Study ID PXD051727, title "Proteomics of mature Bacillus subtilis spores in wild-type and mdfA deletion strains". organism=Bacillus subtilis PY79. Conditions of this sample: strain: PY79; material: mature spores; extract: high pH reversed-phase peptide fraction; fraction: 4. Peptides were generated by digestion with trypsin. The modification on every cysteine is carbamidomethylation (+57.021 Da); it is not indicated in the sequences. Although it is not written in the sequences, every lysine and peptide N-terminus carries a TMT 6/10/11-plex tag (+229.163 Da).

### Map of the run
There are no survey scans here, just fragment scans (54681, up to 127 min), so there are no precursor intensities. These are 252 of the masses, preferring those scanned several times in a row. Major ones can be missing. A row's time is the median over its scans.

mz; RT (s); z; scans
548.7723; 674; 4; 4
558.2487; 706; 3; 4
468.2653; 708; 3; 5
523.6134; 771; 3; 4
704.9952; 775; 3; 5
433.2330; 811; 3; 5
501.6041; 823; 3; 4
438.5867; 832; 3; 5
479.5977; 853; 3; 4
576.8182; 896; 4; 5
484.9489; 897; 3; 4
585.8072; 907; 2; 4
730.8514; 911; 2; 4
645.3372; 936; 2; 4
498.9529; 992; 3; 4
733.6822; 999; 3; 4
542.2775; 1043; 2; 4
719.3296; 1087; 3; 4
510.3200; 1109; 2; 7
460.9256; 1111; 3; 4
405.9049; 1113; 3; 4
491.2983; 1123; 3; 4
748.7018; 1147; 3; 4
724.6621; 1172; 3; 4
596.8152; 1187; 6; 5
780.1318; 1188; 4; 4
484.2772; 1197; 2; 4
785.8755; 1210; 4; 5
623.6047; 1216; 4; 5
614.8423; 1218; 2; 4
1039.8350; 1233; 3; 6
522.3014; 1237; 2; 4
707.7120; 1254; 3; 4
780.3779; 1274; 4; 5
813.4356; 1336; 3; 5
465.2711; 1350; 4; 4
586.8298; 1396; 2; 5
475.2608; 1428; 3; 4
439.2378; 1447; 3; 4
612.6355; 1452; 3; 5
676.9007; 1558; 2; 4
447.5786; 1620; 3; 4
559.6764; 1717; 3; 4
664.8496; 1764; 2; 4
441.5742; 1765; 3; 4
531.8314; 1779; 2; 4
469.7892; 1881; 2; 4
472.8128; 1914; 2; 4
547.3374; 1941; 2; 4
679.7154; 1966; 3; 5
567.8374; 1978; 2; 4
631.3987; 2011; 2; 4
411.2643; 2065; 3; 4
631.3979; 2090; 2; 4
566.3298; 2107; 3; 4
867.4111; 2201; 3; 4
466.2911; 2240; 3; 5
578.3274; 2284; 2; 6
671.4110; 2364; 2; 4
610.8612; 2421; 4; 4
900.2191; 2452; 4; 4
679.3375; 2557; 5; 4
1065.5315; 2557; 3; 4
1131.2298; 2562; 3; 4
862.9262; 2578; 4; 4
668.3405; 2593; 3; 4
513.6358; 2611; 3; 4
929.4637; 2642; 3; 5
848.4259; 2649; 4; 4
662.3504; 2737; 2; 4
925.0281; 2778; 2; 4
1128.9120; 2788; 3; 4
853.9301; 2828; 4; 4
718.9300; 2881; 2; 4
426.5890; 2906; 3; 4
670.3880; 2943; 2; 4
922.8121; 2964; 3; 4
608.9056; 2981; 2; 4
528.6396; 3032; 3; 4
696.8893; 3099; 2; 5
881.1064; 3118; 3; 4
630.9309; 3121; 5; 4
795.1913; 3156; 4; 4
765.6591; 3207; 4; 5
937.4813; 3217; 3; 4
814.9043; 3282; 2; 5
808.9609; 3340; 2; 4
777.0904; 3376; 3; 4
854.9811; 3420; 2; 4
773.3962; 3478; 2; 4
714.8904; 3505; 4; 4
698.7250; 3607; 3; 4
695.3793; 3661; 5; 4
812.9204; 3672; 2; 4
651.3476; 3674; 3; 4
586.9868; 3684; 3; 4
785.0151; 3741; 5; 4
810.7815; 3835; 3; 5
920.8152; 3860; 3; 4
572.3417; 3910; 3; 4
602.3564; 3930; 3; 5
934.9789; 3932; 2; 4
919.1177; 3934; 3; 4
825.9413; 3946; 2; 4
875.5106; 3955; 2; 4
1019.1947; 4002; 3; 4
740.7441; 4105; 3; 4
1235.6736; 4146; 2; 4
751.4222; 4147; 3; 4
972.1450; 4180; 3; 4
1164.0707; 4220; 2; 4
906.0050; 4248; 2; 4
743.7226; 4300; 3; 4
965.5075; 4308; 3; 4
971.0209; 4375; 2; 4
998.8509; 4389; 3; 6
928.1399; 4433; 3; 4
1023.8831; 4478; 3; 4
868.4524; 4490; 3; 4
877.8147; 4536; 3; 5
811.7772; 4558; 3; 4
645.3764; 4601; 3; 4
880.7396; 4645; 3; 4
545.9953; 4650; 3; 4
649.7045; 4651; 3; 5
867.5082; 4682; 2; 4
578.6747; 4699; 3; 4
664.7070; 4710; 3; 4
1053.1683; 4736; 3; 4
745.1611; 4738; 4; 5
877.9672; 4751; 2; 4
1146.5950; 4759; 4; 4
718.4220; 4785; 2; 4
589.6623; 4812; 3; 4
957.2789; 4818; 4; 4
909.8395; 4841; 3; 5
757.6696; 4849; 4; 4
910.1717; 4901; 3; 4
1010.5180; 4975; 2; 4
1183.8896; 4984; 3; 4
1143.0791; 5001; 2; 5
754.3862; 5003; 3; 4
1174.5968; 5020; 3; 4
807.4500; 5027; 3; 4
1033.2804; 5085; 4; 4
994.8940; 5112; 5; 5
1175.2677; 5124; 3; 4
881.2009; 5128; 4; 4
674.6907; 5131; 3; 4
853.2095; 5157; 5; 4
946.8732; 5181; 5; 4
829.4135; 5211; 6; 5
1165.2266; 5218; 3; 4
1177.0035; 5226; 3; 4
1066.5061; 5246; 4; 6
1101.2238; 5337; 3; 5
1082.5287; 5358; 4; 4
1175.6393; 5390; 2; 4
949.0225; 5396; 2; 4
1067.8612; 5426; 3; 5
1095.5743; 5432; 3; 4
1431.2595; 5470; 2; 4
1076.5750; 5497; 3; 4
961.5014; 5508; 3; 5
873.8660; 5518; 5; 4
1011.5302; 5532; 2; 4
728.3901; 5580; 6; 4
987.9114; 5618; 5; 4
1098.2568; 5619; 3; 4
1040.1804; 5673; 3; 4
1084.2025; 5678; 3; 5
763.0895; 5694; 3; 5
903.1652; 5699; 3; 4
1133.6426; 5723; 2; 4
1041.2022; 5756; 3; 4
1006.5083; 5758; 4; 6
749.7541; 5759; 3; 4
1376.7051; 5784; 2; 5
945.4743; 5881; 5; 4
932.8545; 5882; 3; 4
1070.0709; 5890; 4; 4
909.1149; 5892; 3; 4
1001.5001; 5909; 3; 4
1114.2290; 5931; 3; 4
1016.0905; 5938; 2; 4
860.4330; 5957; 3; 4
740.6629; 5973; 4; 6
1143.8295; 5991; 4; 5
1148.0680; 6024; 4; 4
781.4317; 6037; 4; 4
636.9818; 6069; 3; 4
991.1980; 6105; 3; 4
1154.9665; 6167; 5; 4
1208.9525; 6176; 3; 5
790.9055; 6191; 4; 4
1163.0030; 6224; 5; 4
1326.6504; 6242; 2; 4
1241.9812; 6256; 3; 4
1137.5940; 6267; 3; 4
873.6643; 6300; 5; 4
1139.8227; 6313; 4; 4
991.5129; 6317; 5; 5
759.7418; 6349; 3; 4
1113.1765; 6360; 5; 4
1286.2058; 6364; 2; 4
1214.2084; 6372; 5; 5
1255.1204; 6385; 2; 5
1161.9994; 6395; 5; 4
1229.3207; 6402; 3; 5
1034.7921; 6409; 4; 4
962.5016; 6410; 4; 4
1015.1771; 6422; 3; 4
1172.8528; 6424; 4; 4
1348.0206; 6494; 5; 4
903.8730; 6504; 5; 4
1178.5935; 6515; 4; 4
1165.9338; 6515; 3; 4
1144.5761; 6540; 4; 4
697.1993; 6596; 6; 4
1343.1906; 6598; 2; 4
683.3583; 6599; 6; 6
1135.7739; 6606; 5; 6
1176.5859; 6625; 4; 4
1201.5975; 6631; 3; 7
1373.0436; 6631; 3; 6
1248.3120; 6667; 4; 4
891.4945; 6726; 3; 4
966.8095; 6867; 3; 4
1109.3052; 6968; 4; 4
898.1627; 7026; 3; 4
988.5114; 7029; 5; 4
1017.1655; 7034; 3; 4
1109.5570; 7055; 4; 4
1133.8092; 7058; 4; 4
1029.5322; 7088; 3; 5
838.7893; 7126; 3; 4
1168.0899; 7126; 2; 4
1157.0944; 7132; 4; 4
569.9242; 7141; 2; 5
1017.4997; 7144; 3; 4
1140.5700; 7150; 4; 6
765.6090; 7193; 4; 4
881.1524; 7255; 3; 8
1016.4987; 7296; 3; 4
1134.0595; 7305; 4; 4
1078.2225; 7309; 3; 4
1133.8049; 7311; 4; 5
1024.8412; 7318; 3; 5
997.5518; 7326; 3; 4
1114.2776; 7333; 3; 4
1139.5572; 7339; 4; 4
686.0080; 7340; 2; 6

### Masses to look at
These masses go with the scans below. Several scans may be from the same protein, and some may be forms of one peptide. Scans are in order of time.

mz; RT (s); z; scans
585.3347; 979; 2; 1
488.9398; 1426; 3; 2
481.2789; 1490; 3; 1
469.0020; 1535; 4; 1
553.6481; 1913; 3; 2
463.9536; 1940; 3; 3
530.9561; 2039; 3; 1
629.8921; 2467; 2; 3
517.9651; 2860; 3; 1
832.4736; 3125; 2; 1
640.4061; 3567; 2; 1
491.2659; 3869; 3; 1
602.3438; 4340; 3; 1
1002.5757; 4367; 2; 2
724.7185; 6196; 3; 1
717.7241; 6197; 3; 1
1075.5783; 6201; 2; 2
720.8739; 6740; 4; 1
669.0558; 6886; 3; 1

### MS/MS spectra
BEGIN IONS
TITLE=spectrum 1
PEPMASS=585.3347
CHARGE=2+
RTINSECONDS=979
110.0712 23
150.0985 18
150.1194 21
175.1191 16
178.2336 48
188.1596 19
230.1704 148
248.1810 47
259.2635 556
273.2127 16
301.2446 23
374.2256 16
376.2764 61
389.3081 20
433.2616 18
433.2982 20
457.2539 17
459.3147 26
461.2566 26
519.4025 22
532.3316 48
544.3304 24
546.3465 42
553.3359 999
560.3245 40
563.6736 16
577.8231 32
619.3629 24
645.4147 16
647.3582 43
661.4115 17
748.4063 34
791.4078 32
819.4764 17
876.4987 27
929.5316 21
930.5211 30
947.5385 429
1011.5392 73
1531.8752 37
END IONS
ID: GSSVSM[+15.9949]K, 0.90
Interpreted peaks: [(553.3359, "precursor-64(2+)"), (230.1704, "whole tag"), (376.2764, "y1"), (532.3316, "a4"), (647.3582, "b5"), (546.3465, "y3-64"), (560.3245, "b4"), (459.3147, "y2-64"), (461.2566, "b3"), (619.3629, "a5"), (433.2616, "a3"), (819.4764, "y6-64"), (645.4147, "y4-64"), (374.2256, "b2")]

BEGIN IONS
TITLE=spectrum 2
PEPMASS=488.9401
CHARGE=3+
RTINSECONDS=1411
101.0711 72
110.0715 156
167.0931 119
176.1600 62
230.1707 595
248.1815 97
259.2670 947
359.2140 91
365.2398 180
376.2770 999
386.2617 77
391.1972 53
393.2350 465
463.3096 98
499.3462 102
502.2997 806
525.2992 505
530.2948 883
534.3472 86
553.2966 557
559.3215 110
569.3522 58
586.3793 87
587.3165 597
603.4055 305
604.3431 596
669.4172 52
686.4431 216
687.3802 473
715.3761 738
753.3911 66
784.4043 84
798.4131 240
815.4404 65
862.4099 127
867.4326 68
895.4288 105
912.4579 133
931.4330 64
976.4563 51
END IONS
ID: YHGQM[+15.9949]NIK, 0.99
Interpreted peaks: [(376.2770, "y1"), (530.2948, "b2"), (502.2997, "a2"), (715.3761, "b4"), (587.3165, "b3"), (230.1707, "whole tag"), (687.3802, "a4"), (393.2350, "b1"), (603.4055, "y3"), (798.4131, "b5-64"), (686.4431, "y4-64"), (365.2398, "a1"), (110.0715, "imm H"), (912.4579, "b6-64"), (862.4099, "b5"), (559.3215, "a3"), (586.3793, "y3-17"), (101.0711, "imm Q"), (976.4563, "b6")]

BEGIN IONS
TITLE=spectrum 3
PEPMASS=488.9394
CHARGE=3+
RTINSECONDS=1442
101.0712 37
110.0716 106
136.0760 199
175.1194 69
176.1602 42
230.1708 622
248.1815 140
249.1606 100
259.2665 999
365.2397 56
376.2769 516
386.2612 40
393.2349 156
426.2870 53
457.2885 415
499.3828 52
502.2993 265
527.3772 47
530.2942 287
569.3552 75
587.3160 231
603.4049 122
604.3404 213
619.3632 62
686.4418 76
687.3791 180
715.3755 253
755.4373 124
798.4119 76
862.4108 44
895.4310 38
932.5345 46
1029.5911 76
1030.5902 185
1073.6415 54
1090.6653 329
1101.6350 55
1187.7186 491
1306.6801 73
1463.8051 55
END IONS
The same precursor as scan 2. Shared peaks include scan 2's b1, b2, b3, b4, b5, y1 and y3.
ID: YHGQM[+15.9949]NIK, 0.99
Interpreted peaks: [(230.1708, "whole tag"), (376.2769, "y1"), (530.2942, "b2"), (502.2993, "a2"), (715.3755, "b4"), (587.3160, "b3"), (136.0760, "imm Y"), (687.3791, "a4"), (393.2349, "b1"), (603.4049, "y3"), (110.0716, "imm H"), (798.4119, "b5-64"), (686.4418, "y4-64"), (365.2397, "a1"), (862.4108, "b5"), (101.0712, "imm Q")]

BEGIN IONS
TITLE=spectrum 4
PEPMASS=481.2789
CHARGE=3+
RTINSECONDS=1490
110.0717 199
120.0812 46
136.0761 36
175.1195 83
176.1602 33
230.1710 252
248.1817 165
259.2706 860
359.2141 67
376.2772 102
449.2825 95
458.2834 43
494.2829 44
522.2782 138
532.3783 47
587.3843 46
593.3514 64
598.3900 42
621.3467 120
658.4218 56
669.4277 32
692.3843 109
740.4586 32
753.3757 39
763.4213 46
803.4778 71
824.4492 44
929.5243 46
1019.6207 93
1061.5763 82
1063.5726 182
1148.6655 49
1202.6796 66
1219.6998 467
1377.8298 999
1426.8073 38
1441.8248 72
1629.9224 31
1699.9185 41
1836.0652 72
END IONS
ID: EYVAAM[+15.9949]KR, 0.90
Interpreted peaks: [(230.1710, "whole tag"), (522.2782, "b2"), (621.3467, "b3"), (692.3843, "b4"), (1019.6207, "y7-64"), (175.1195, "y1"), (1441.8248, "precursor"), (359.2141, "b1"), (593.3514, "a3"), (532.3783, "y2"), (763.4213, "b5"), (494.2829, "a2"), (136.0761, "imm Y")]

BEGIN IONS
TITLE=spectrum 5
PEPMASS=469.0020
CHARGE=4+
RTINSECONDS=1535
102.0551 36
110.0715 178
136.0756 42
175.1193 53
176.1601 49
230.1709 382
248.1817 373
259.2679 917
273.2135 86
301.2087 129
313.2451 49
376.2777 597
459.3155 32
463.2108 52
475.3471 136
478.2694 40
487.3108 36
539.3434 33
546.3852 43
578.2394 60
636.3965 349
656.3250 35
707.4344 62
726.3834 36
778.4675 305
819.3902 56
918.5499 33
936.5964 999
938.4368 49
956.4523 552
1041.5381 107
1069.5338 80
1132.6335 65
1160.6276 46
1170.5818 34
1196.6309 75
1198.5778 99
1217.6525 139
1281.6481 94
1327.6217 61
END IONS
ID: unknown

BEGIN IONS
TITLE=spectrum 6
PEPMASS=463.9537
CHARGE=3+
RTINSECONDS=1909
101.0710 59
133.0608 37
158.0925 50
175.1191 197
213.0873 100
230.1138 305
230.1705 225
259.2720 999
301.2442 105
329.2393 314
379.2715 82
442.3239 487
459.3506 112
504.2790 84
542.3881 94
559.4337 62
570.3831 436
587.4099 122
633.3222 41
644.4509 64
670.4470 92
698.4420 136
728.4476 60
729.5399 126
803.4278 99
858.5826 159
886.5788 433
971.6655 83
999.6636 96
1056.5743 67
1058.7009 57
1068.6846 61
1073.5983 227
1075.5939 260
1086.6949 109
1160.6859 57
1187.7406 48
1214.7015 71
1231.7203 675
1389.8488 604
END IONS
ID: KGIEISER, 0.99
Interpreted peaks: [(1389.8488, "precursor"), (886.5788, "b4"), (230.1705, "whole tag"), (175.1191, "y1"), (858.5826, "a4"), (729.5399, "a3"), (1086.6949, "b6"), (803.4278, "y7"), (999.6636, "b5"), (504.2790, "y4"), (971.6655, "a5"), (379.2715, "b3(2+)"), (644.4509, "b2"), (559.4337, "a1"), (1068.6846, "b6-18"), (1058.7009, "a6"), (158.0925, "y1-17"), (633.3222, "y5")]

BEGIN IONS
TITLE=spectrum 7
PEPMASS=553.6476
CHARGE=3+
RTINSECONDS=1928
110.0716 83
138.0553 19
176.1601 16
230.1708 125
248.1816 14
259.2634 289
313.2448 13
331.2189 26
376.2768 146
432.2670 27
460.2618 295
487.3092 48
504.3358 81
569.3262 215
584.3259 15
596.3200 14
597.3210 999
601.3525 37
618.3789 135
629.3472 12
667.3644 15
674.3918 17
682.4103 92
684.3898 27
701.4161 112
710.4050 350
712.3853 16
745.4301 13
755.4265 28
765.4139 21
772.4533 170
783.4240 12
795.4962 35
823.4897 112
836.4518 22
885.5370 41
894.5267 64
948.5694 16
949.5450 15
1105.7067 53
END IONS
ID: TEHLLAM[+15.9949]NQK, 0.99
Interpreted peaks: [(597.3210, "b3"), (710.4050, "b4"), (460.2618, "b2"), (569.3262, "a3"), (772.4533, "y5-64"), (376.2768, "y1"), (618.3789, "y3"), (230.1708, "whole tag"), (701.4161, "y4-64"), (823.4897, "b5"), (682.4103, "a4"), (110.0716, "imm H"), (504.3358, "y2"), (894.5267, "b6"), (487.3092, "y2-17"), (885.5370, "y6-64"), (601.3525, "y3-17"), (795.4962, "a5"), (432.2670, "a2"), (331.2189, "b1"), (836.4518, "y5"), (765.4139, "y4"), (949.5450, "y6")]

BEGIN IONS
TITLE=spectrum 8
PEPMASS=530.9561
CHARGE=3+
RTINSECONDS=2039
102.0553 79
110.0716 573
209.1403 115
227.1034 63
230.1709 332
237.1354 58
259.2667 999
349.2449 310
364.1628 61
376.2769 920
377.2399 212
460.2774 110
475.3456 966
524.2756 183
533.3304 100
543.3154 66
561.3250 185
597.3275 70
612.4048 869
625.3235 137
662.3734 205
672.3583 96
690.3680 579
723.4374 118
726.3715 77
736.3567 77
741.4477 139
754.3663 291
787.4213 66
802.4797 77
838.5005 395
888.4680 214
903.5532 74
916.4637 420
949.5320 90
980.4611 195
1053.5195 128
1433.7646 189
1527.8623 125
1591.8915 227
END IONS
ID: no peptide assigned

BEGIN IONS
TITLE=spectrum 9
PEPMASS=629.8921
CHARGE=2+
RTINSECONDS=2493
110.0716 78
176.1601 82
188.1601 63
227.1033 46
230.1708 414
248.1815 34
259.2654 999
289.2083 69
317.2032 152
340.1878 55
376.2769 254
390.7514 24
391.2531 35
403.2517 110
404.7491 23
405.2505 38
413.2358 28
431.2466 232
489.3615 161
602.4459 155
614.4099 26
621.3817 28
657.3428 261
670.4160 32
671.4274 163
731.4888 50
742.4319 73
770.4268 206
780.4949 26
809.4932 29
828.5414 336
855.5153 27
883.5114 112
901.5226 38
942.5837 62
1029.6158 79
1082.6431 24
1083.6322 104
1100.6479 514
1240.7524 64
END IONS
ID: SNPELLK, 0.99
Interpreted peaks: [(230.1708, "whole tag"), (828.5414, "y5"), (657.3428, "b4"), (376.2769, "y1"), (431.2466, "b2"), (770.4268, "b5"), (489.3615, "y2"), (602.4459, "y3"), (317.2032, "b1"), (883.5114, "b6"), (403.2517, "a2"), (742.4319, "a5"), (289.2083, "a1"), (942.5837, "y6"), (340.1878, "PEL internal"), (731.4888, "y4"), (227.1033, "PE internal"), (621.3817, "precursor-17(2+)"), (413.2358, "b2-18"), (855.5153, "a6")]

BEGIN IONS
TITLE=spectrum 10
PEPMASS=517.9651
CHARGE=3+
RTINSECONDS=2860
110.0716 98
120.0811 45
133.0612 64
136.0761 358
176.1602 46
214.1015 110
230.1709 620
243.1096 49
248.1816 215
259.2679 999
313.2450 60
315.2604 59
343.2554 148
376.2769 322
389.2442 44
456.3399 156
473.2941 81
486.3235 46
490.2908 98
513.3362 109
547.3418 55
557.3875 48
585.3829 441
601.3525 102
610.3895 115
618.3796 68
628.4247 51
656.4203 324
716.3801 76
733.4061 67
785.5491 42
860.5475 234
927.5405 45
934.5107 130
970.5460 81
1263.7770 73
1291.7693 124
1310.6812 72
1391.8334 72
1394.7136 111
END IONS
ID: IIEAYDKQN, 0.99
Interpreted peaks: [(230.1709, "whole tag"), (585.3829, "b3"), (136.0761, "imm Y"), (656.4203, "b4"), (456.3399, "b2"), (343.2554, "b1"), (934.5107, "b6"), (1291.7693, "b7"), (601.3525, "y3-17"), (716.3801, "y4-17"), (1263.7770, "a7"), (618.3796, "y3"), (733.4061, "y4"), (133.0612, "y1"), (315.2604, "a1"), (628.4247, "a4"), (243.1096, "y2-18"), (557.3875, "a3")]

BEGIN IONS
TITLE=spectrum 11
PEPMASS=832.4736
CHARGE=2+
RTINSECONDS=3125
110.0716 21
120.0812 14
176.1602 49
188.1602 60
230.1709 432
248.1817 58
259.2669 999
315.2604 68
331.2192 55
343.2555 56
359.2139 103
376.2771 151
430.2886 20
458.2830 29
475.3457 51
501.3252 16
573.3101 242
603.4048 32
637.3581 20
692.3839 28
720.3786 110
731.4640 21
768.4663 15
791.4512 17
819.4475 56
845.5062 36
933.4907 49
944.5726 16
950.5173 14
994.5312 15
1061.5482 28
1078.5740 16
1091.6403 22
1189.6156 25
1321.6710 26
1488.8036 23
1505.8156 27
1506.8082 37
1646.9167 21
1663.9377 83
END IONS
ID: EVDFVNQQVK, 0.99
Interpreted peaks: [(230.1709, "whole tag"), (573.3101, "b3"), (376.2771, "y1"), (720.3786, "b4"), (359.2139, "b1"), (1663.9377, "precursor"), (819.4475, "b5"), (331.2192, "a1"), (475.3457, "y2"), (933.4907, "b6"), (845.5062, "y5"), (603.4048, "y3"), (458.2830, "b2"), (1061.5482, "b7"), (692.3839, "a4"), (1189.6156, "b8"), (1091.6403, "y7"), (731.4640, "y4"), (430.2886, "a2"), (791.4512, "a5"), (944.5726, "y6"), (120.0812, "imm F")]

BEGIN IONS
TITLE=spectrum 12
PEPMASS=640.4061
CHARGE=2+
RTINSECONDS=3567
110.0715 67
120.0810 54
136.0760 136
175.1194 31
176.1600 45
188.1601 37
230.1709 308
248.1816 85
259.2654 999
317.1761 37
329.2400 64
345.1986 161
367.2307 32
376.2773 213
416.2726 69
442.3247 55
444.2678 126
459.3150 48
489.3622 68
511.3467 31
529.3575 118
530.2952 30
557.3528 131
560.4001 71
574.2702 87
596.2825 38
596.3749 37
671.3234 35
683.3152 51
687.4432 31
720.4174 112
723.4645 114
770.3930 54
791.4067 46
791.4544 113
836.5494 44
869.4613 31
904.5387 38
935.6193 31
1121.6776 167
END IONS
ID: DVIYAIK, 0.99
Interpreted peaks: [(230.1709, "whole tag"), (376.2773, "y1"), (345.1986, "b1"), (136.0760, "imm Y"), (557.3528, "b3"), (444.2678, "b2"), (529.3575, "a3"), (723.4645, "y4"), (791.4544, "b5"), (720.4174, "b4"), (560.4001, "y3"), (416.2726, "a2"), (489.3622, "y2"), (836.5494, "y5"), (904.5387, "b6"), (935.6193, "y6")]
Another precursor seems to contribute: DNDPVVFLEHM[+15.9949]K (3+, m/z 640.01): b3 574.2702, b4 671.3234, b5 770.3930, b6 869.4613

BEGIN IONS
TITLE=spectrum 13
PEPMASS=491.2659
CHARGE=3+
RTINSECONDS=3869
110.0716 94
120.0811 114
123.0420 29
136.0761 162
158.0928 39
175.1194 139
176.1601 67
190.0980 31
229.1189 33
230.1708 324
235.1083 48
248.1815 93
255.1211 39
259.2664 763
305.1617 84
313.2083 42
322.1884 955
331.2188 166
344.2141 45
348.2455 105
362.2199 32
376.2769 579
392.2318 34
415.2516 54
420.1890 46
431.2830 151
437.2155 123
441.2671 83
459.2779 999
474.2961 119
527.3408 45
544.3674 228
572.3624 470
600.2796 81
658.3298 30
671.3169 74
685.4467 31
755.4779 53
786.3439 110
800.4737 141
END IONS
ID: none found

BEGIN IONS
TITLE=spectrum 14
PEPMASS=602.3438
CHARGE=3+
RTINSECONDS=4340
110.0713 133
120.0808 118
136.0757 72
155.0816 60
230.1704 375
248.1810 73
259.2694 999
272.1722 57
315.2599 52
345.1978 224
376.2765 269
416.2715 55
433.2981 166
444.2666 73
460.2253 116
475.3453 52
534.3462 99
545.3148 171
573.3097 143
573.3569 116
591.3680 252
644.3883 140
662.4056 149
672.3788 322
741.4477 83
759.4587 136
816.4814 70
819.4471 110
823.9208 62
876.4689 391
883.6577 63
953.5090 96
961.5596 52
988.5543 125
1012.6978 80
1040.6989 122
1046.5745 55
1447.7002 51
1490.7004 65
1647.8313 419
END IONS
ID: N[+0.9840]DLVFGIGPAGTGK, 0.99
Interpreted peaks: [(876.4689, "b6"), (230.1704, "whole tag"), (672.3788, "b4"), (376.2765, "y1"), (591.3680, "y4"), (345.1978, "b1"), (545.3148, "a3"), (433.2981, "y2"), (662.4056, "y5"), (573.3097, "b3"), (644.3883, "y5-18"), (759.4587, "y6"), (120.0808, "imm F"), (573.3569, "y4-18"), (460.2253, "b2"), (819.4471, "b5"), (534.3462, "y3"), (741.4477, "y6-18"), (816.4814, "y7"), (155.0816, "GP internal"), (1046.5745, "b8"), (416.2715, "y2-17")]

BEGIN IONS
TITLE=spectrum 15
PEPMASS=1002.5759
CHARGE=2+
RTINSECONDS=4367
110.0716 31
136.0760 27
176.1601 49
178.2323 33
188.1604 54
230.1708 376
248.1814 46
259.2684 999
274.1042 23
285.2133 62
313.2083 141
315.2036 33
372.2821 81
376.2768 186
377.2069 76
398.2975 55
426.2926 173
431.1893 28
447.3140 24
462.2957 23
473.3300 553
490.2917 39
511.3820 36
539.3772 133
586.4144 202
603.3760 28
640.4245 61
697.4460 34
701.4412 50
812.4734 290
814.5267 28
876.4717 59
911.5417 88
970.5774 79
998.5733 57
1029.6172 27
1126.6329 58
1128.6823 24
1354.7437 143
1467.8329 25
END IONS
ID: M[+15.9949]IITGDVSQIDLPK, 0.99
Interpreted peaks: [(473.3300, "y2"), (230.1708, "whole tag"), (812.4734, "b6-64"), (586.4144, "y3"), (376.2768, "y1"), (426.2926, "b2-64"), (1354.7437, "b11-64"), (539.3772, "b3-64"), (911.5417, "b7-64"), (970.5774, "precursor-64(2+)"), (377.2069, "b1"), (640.4245, "b4-64"), (876.4717, "b6"), (1126.6329, "b9-64"), (998.5733, "b8-64"), (701.4412, "y4"), (490.2917, "b2"), (697.4460, "b5-64"), (603.3760, "b3"), (814.5267, "y5"), (1029.6172, "y7"), (1467.8329, "b12-64"), (1128.6823, "y8"), (274.1042, "TGD internal"), (462.2957, "a2")]

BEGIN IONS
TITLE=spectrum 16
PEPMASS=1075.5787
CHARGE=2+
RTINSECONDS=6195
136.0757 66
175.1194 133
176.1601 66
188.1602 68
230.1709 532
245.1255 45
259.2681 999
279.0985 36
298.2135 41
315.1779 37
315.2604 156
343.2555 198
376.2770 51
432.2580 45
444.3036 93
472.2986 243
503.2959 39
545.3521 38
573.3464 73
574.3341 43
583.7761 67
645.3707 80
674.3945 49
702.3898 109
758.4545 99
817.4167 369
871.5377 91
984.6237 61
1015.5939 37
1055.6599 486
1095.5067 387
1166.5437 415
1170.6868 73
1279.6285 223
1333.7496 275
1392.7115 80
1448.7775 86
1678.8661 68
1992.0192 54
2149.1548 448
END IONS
ID: LETEDYDAIILAAAGLSR, 0.99
Interpreted peaks: [(230.1709, "whole tag"), (1055.6599, "y11"), (1166.5437, "b8"), (1095.5067, "b7"), (817.4167, "b5"), (1333.7496, "y13"), (472.2986, "b2"), (1279.6285, "b9"), (343.2555, "b1"), (315.2604, "a1"), (175.1194, "y1"), (702.3898, "b4"), (758.4545, "y8"), (444.3036, "a2"), (871.5377, "y9"), (1448.7775, "y14"), (645.3707, "y7"), (1392.7115, "b10"), (1170.6868, "y12"), (573.3464, "b3"), (1678.8661, "y16"), (136.0757, "imm Y"), (984.6237, "y10"), (674.3945, "a4"), (245.1255, "y2-17"), (432.2580, "y4"), (574.3341, "y6"), (298.2135, "AII internal"), (503.2959, "y5"), (545.3521, "a3"), (279.0985, "DY internal")]

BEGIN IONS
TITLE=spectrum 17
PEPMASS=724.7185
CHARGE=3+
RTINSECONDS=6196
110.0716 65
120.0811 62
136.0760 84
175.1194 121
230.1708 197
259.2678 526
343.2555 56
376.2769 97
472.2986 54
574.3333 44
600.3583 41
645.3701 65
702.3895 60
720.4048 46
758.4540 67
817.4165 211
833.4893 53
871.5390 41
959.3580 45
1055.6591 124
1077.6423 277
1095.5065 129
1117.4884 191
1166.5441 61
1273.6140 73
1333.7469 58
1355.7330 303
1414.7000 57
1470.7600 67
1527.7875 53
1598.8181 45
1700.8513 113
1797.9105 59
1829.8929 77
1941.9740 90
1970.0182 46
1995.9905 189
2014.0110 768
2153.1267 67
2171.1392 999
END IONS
Against scan 16, the neutral mass is about 21.99 Da heavier. The peaks in common include that scan's b4, b5, y1, y6, y7, y8, y9 and y11. Shifted by that mass: that scan's b7 to 1117.4884, b10 to 1414.7000, y13 to 1355.7330, y14 to 1470.7600, y16 to 1700.8513.
ID: LETEDYDAIILAAAGLSR and a sodium ion in place of a proton (+21.982 Da), position not fixed by the fragments, 0.90
Interpreted peaks: [(1355.7330, "y13"), (817.4165, "b5"), (230.1708, "whole tag"), (1117.4884, "b7"), (1055.6591, "y11"), (175.1194, "y1"), (1700.8513, "y16"), (136.0760, "imm Y"), (1829.8929, "y17"), (758.4540, "y8"), (1470.7600, "y14"), (645.3701, "y7"), (702.3895, "b4"), (1797.9105, "b15"), (1414.7000, "b10"), (343.2555, "b1"), (472.2986, "b2"), (1527.7875, "b11"), (1598.8181, "b12"), (574.3333, "y6"), (871.5390, "y9")]

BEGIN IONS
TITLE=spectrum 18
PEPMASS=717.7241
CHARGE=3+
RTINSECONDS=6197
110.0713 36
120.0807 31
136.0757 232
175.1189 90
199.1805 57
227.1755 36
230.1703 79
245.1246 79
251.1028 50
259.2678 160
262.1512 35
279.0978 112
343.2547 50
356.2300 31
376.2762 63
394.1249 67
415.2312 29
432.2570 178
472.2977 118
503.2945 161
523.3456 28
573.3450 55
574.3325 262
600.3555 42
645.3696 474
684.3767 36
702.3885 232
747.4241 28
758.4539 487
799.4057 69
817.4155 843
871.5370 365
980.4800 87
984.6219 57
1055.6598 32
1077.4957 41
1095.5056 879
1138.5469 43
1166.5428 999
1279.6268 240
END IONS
ID: LETEDYDAIILAAAGLSR at M+1, 0.99
Interpreted peaks: [(1166.5428, "b8"), (1095.5056, "b7"), (817.4155, "b5"), (758.4539, "y8"), (645.3696, "y7"), (871.5370, "y9"), (574.3325, "y6"), (1279.6268, "b9"), (136.0757, "imm Y"), (702.3885, "b4"), (432.2570, "y4"), (503.2945, "y5"), (472.2977, "b2"), (279.0978, "DY internal"), (175.1189, "y1"), (980.4800, "b6"), (230.1703, "whole tag"), (245.1246, "y2-17"), (799.4057, "b5-18"), (394.1249, "DYD internal"), (984.6219, "y10"), (199.1805, "II-28 internal"), (573.3450, "b3"), (251.1028, "DY-28 internal"), (343.2547, "b1"), (1138.5469, "a8"), (1077.4957, "b7-18"), (227.1755, "II internal"), (684.3767, "b4-18"), (262.1512, "y2"), (1055.6598, "y11"), (415.2312, "y4-17")]

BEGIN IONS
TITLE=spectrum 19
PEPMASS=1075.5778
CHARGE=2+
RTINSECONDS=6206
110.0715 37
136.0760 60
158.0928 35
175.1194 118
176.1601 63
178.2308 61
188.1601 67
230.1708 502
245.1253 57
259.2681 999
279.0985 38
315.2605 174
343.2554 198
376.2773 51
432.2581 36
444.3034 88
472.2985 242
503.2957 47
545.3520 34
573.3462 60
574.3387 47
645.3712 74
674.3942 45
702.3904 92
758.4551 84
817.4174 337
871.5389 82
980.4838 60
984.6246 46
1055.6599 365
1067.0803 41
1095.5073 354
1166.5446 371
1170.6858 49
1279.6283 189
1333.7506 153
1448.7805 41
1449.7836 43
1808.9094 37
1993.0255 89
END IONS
Same precursor as scan 16 and at about the same time. The peaks in common include that scan's y7, y8, y9, y10, y11, y12, y13 and y14.
ID: LETEDYDAIILAAAGLSR, 0.99
Interpreted peaks: [(230.1708, "whole tag"), (1166.5446, "b8"), (1055.6599, "y11"), (1095.5073, "b7"), (817.4174, "b5"), (472.2985, "b2"), (343.2554, "b1"), (1279.6283, "b9"), (315.2605, "a1"), (1333.7506, "y13"), (175.1194, "y1"), (702.3904, "b4"), (444.3034, "a2"), (758.4551, "y8"), (871.5389, "y9"), (645.3712, "y7"), (573.3462, "b3"), (980.4838, "b6"), (136.0760, "imm Y"), (245.1253, "y2-17"), (1170.6858, "y12"), (503.2957, "y5"), (574.3387, "y6"), (984.6246, "y10"), (674.3942, "a4"), (1449.7836, "y14+i"), (1448.7805, "y14"), (1067.0803, "precursor-17(2+)"), (279.0985, "DY internal"), (432.2581, "y4"), (158.0928, "y1-17"), (545.3520, "a3")]

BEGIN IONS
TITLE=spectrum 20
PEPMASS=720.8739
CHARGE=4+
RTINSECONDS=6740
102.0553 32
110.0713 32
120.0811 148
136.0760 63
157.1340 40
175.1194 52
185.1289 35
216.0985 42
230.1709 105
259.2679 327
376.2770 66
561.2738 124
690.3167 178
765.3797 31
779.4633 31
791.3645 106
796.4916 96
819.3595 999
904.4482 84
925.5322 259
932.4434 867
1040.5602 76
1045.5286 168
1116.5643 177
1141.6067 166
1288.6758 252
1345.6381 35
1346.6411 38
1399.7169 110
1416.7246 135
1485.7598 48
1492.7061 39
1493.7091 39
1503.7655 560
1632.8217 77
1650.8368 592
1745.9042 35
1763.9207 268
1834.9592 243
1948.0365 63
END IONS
ID: ESDEELLALFSQFTDEYTKR at M+1, 0.99
Interpreted peaks: [(819.3595, "b5"), (932.4434, "b6"), (1650.8368, "y11"), (1503.7655, "y10"), (1763.9207, "y12"), (925.5322, "y5"), (1288.6758, "y8"), (1834.9592, "y13"), (690.3167, "b4"), (1116.5643, "b8"), (1045.5286, "b7"), (1141.6067, "y7"), (120.0811, "imm F"), (1416.7246, "y9"), (561.2738, "b3"), (1399.7169, "y9-17"), (791.3645, "a5"), (230.1709, "whole tag"), (796.4916, "y4"), (904.4482, "a6"), (1632.8217, "y11-18"), (1040.5602, "y6"), (136.0760, "imm Y"), (1948.0365, "y14"), (175.1194, "y1"), (1485.7598, "y10-18"), (216.0985, "SQ internal"), (157.1340, "LA-28 internal"), (1745.9042, "y12-18"), (185.1289, "LA internal"), (102.0553, "imm E"), (779.4633, "y4-17")]

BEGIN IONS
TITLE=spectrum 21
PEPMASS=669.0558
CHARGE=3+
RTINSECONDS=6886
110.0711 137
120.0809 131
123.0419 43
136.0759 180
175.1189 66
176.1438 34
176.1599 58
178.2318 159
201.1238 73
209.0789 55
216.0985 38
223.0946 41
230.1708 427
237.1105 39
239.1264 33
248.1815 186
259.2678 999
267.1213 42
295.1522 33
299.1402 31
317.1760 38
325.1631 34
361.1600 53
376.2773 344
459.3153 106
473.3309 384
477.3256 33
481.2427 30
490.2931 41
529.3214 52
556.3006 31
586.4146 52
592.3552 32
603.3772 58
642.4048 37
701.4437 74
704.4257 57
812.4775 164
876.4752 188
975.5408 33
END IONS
ID: M[+15.9949]IITGDVSQIDLPK at M+1, 0.99
Interpreted peaks: [(230.1708, "whole tag"), (473.3309, "y2"), (376.2773, "y1"), (876.4752, "b6"), (812.4775, "b6-64"), (701.4437, "y4"), (603.3772, "b3"), (704.4257, "b4"), (586.4146, "y3"), (490.2931, "b2"), (975.5408, "b7")]

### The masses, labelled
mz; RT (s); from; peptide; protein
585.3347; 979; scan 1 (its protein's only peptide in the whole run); GSSVSM[+15.9949]K; ctpB (rests on one peptide)
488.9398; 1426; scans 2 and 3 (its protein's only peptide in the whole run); YHGQM[+15.9949]NIK; fliW (rests on one peptide)
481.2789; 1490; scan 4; EYVAAM[+15.9949]KR; phoH
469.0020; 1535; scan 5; unassigned; -
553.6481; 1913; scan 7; TEHLLAM[+15.9949]NQK; phoH
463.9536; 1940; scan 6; KGIEISER; phoH
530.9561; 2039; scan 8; unassigned; -
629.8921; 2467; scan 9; SNPELLK; yfkI
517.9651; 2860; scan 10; IIEAYDKQN; phoH
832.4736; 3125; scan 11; EVDFVNQQVK; yfkI
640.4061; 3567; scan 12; DVIYAIK; phoH
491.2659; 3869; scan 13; unassigned; -
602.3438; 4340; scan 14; N[+0.9840]DLVFGIGPAGTGK; phoH
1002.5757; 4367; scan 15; M[+15.9949]IITGDVSQIDLPK; phoH
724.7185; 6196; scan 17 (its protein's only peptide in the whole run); LETEDYDAIILAAAGLSR with a sodium ion in place of a proton (+21.982 Da); the site is not settled; hemC (rests on one peptide)
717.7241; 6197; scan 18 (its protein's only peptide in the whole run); LETEDYDAIILAAAGLSR at M+1; hemC (rests on one peptide)
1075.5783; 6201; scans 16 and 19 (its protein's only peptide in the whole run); LETEDYDAIILAAAGLSR; hemC (rests on one peptide)
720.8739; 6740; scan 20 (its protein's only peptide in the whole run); ESDEELLALFSQFTDEYTKR at M+1; hemC (rests on one peptide)
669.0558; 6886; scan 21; M[+15.9949]IITGDVSQIDLPK at M+1; phoH

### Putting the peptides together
- Scans 4, 6, 7, 10, 12, 14, 15 and 21: 7 peptides of PhoH-like protein (phoH, P46343). These scans cover residues 2-11, 72-86, 122-143, 260-273 and 311-319 of its 319 residues.
- Scans 9 and 11: 2 peptides of Uncharacterized protein YfkI (yfkI, O34418). These scans cover residues 48-54 and 74-83 of its 106 residues.
- Scans 16, 17, 18, 19 and 20: 2 peptides of Porphobilinogen deaminase (hemC, P16616). These scans cover residues 158-175 and 207-226 of its 314 residues.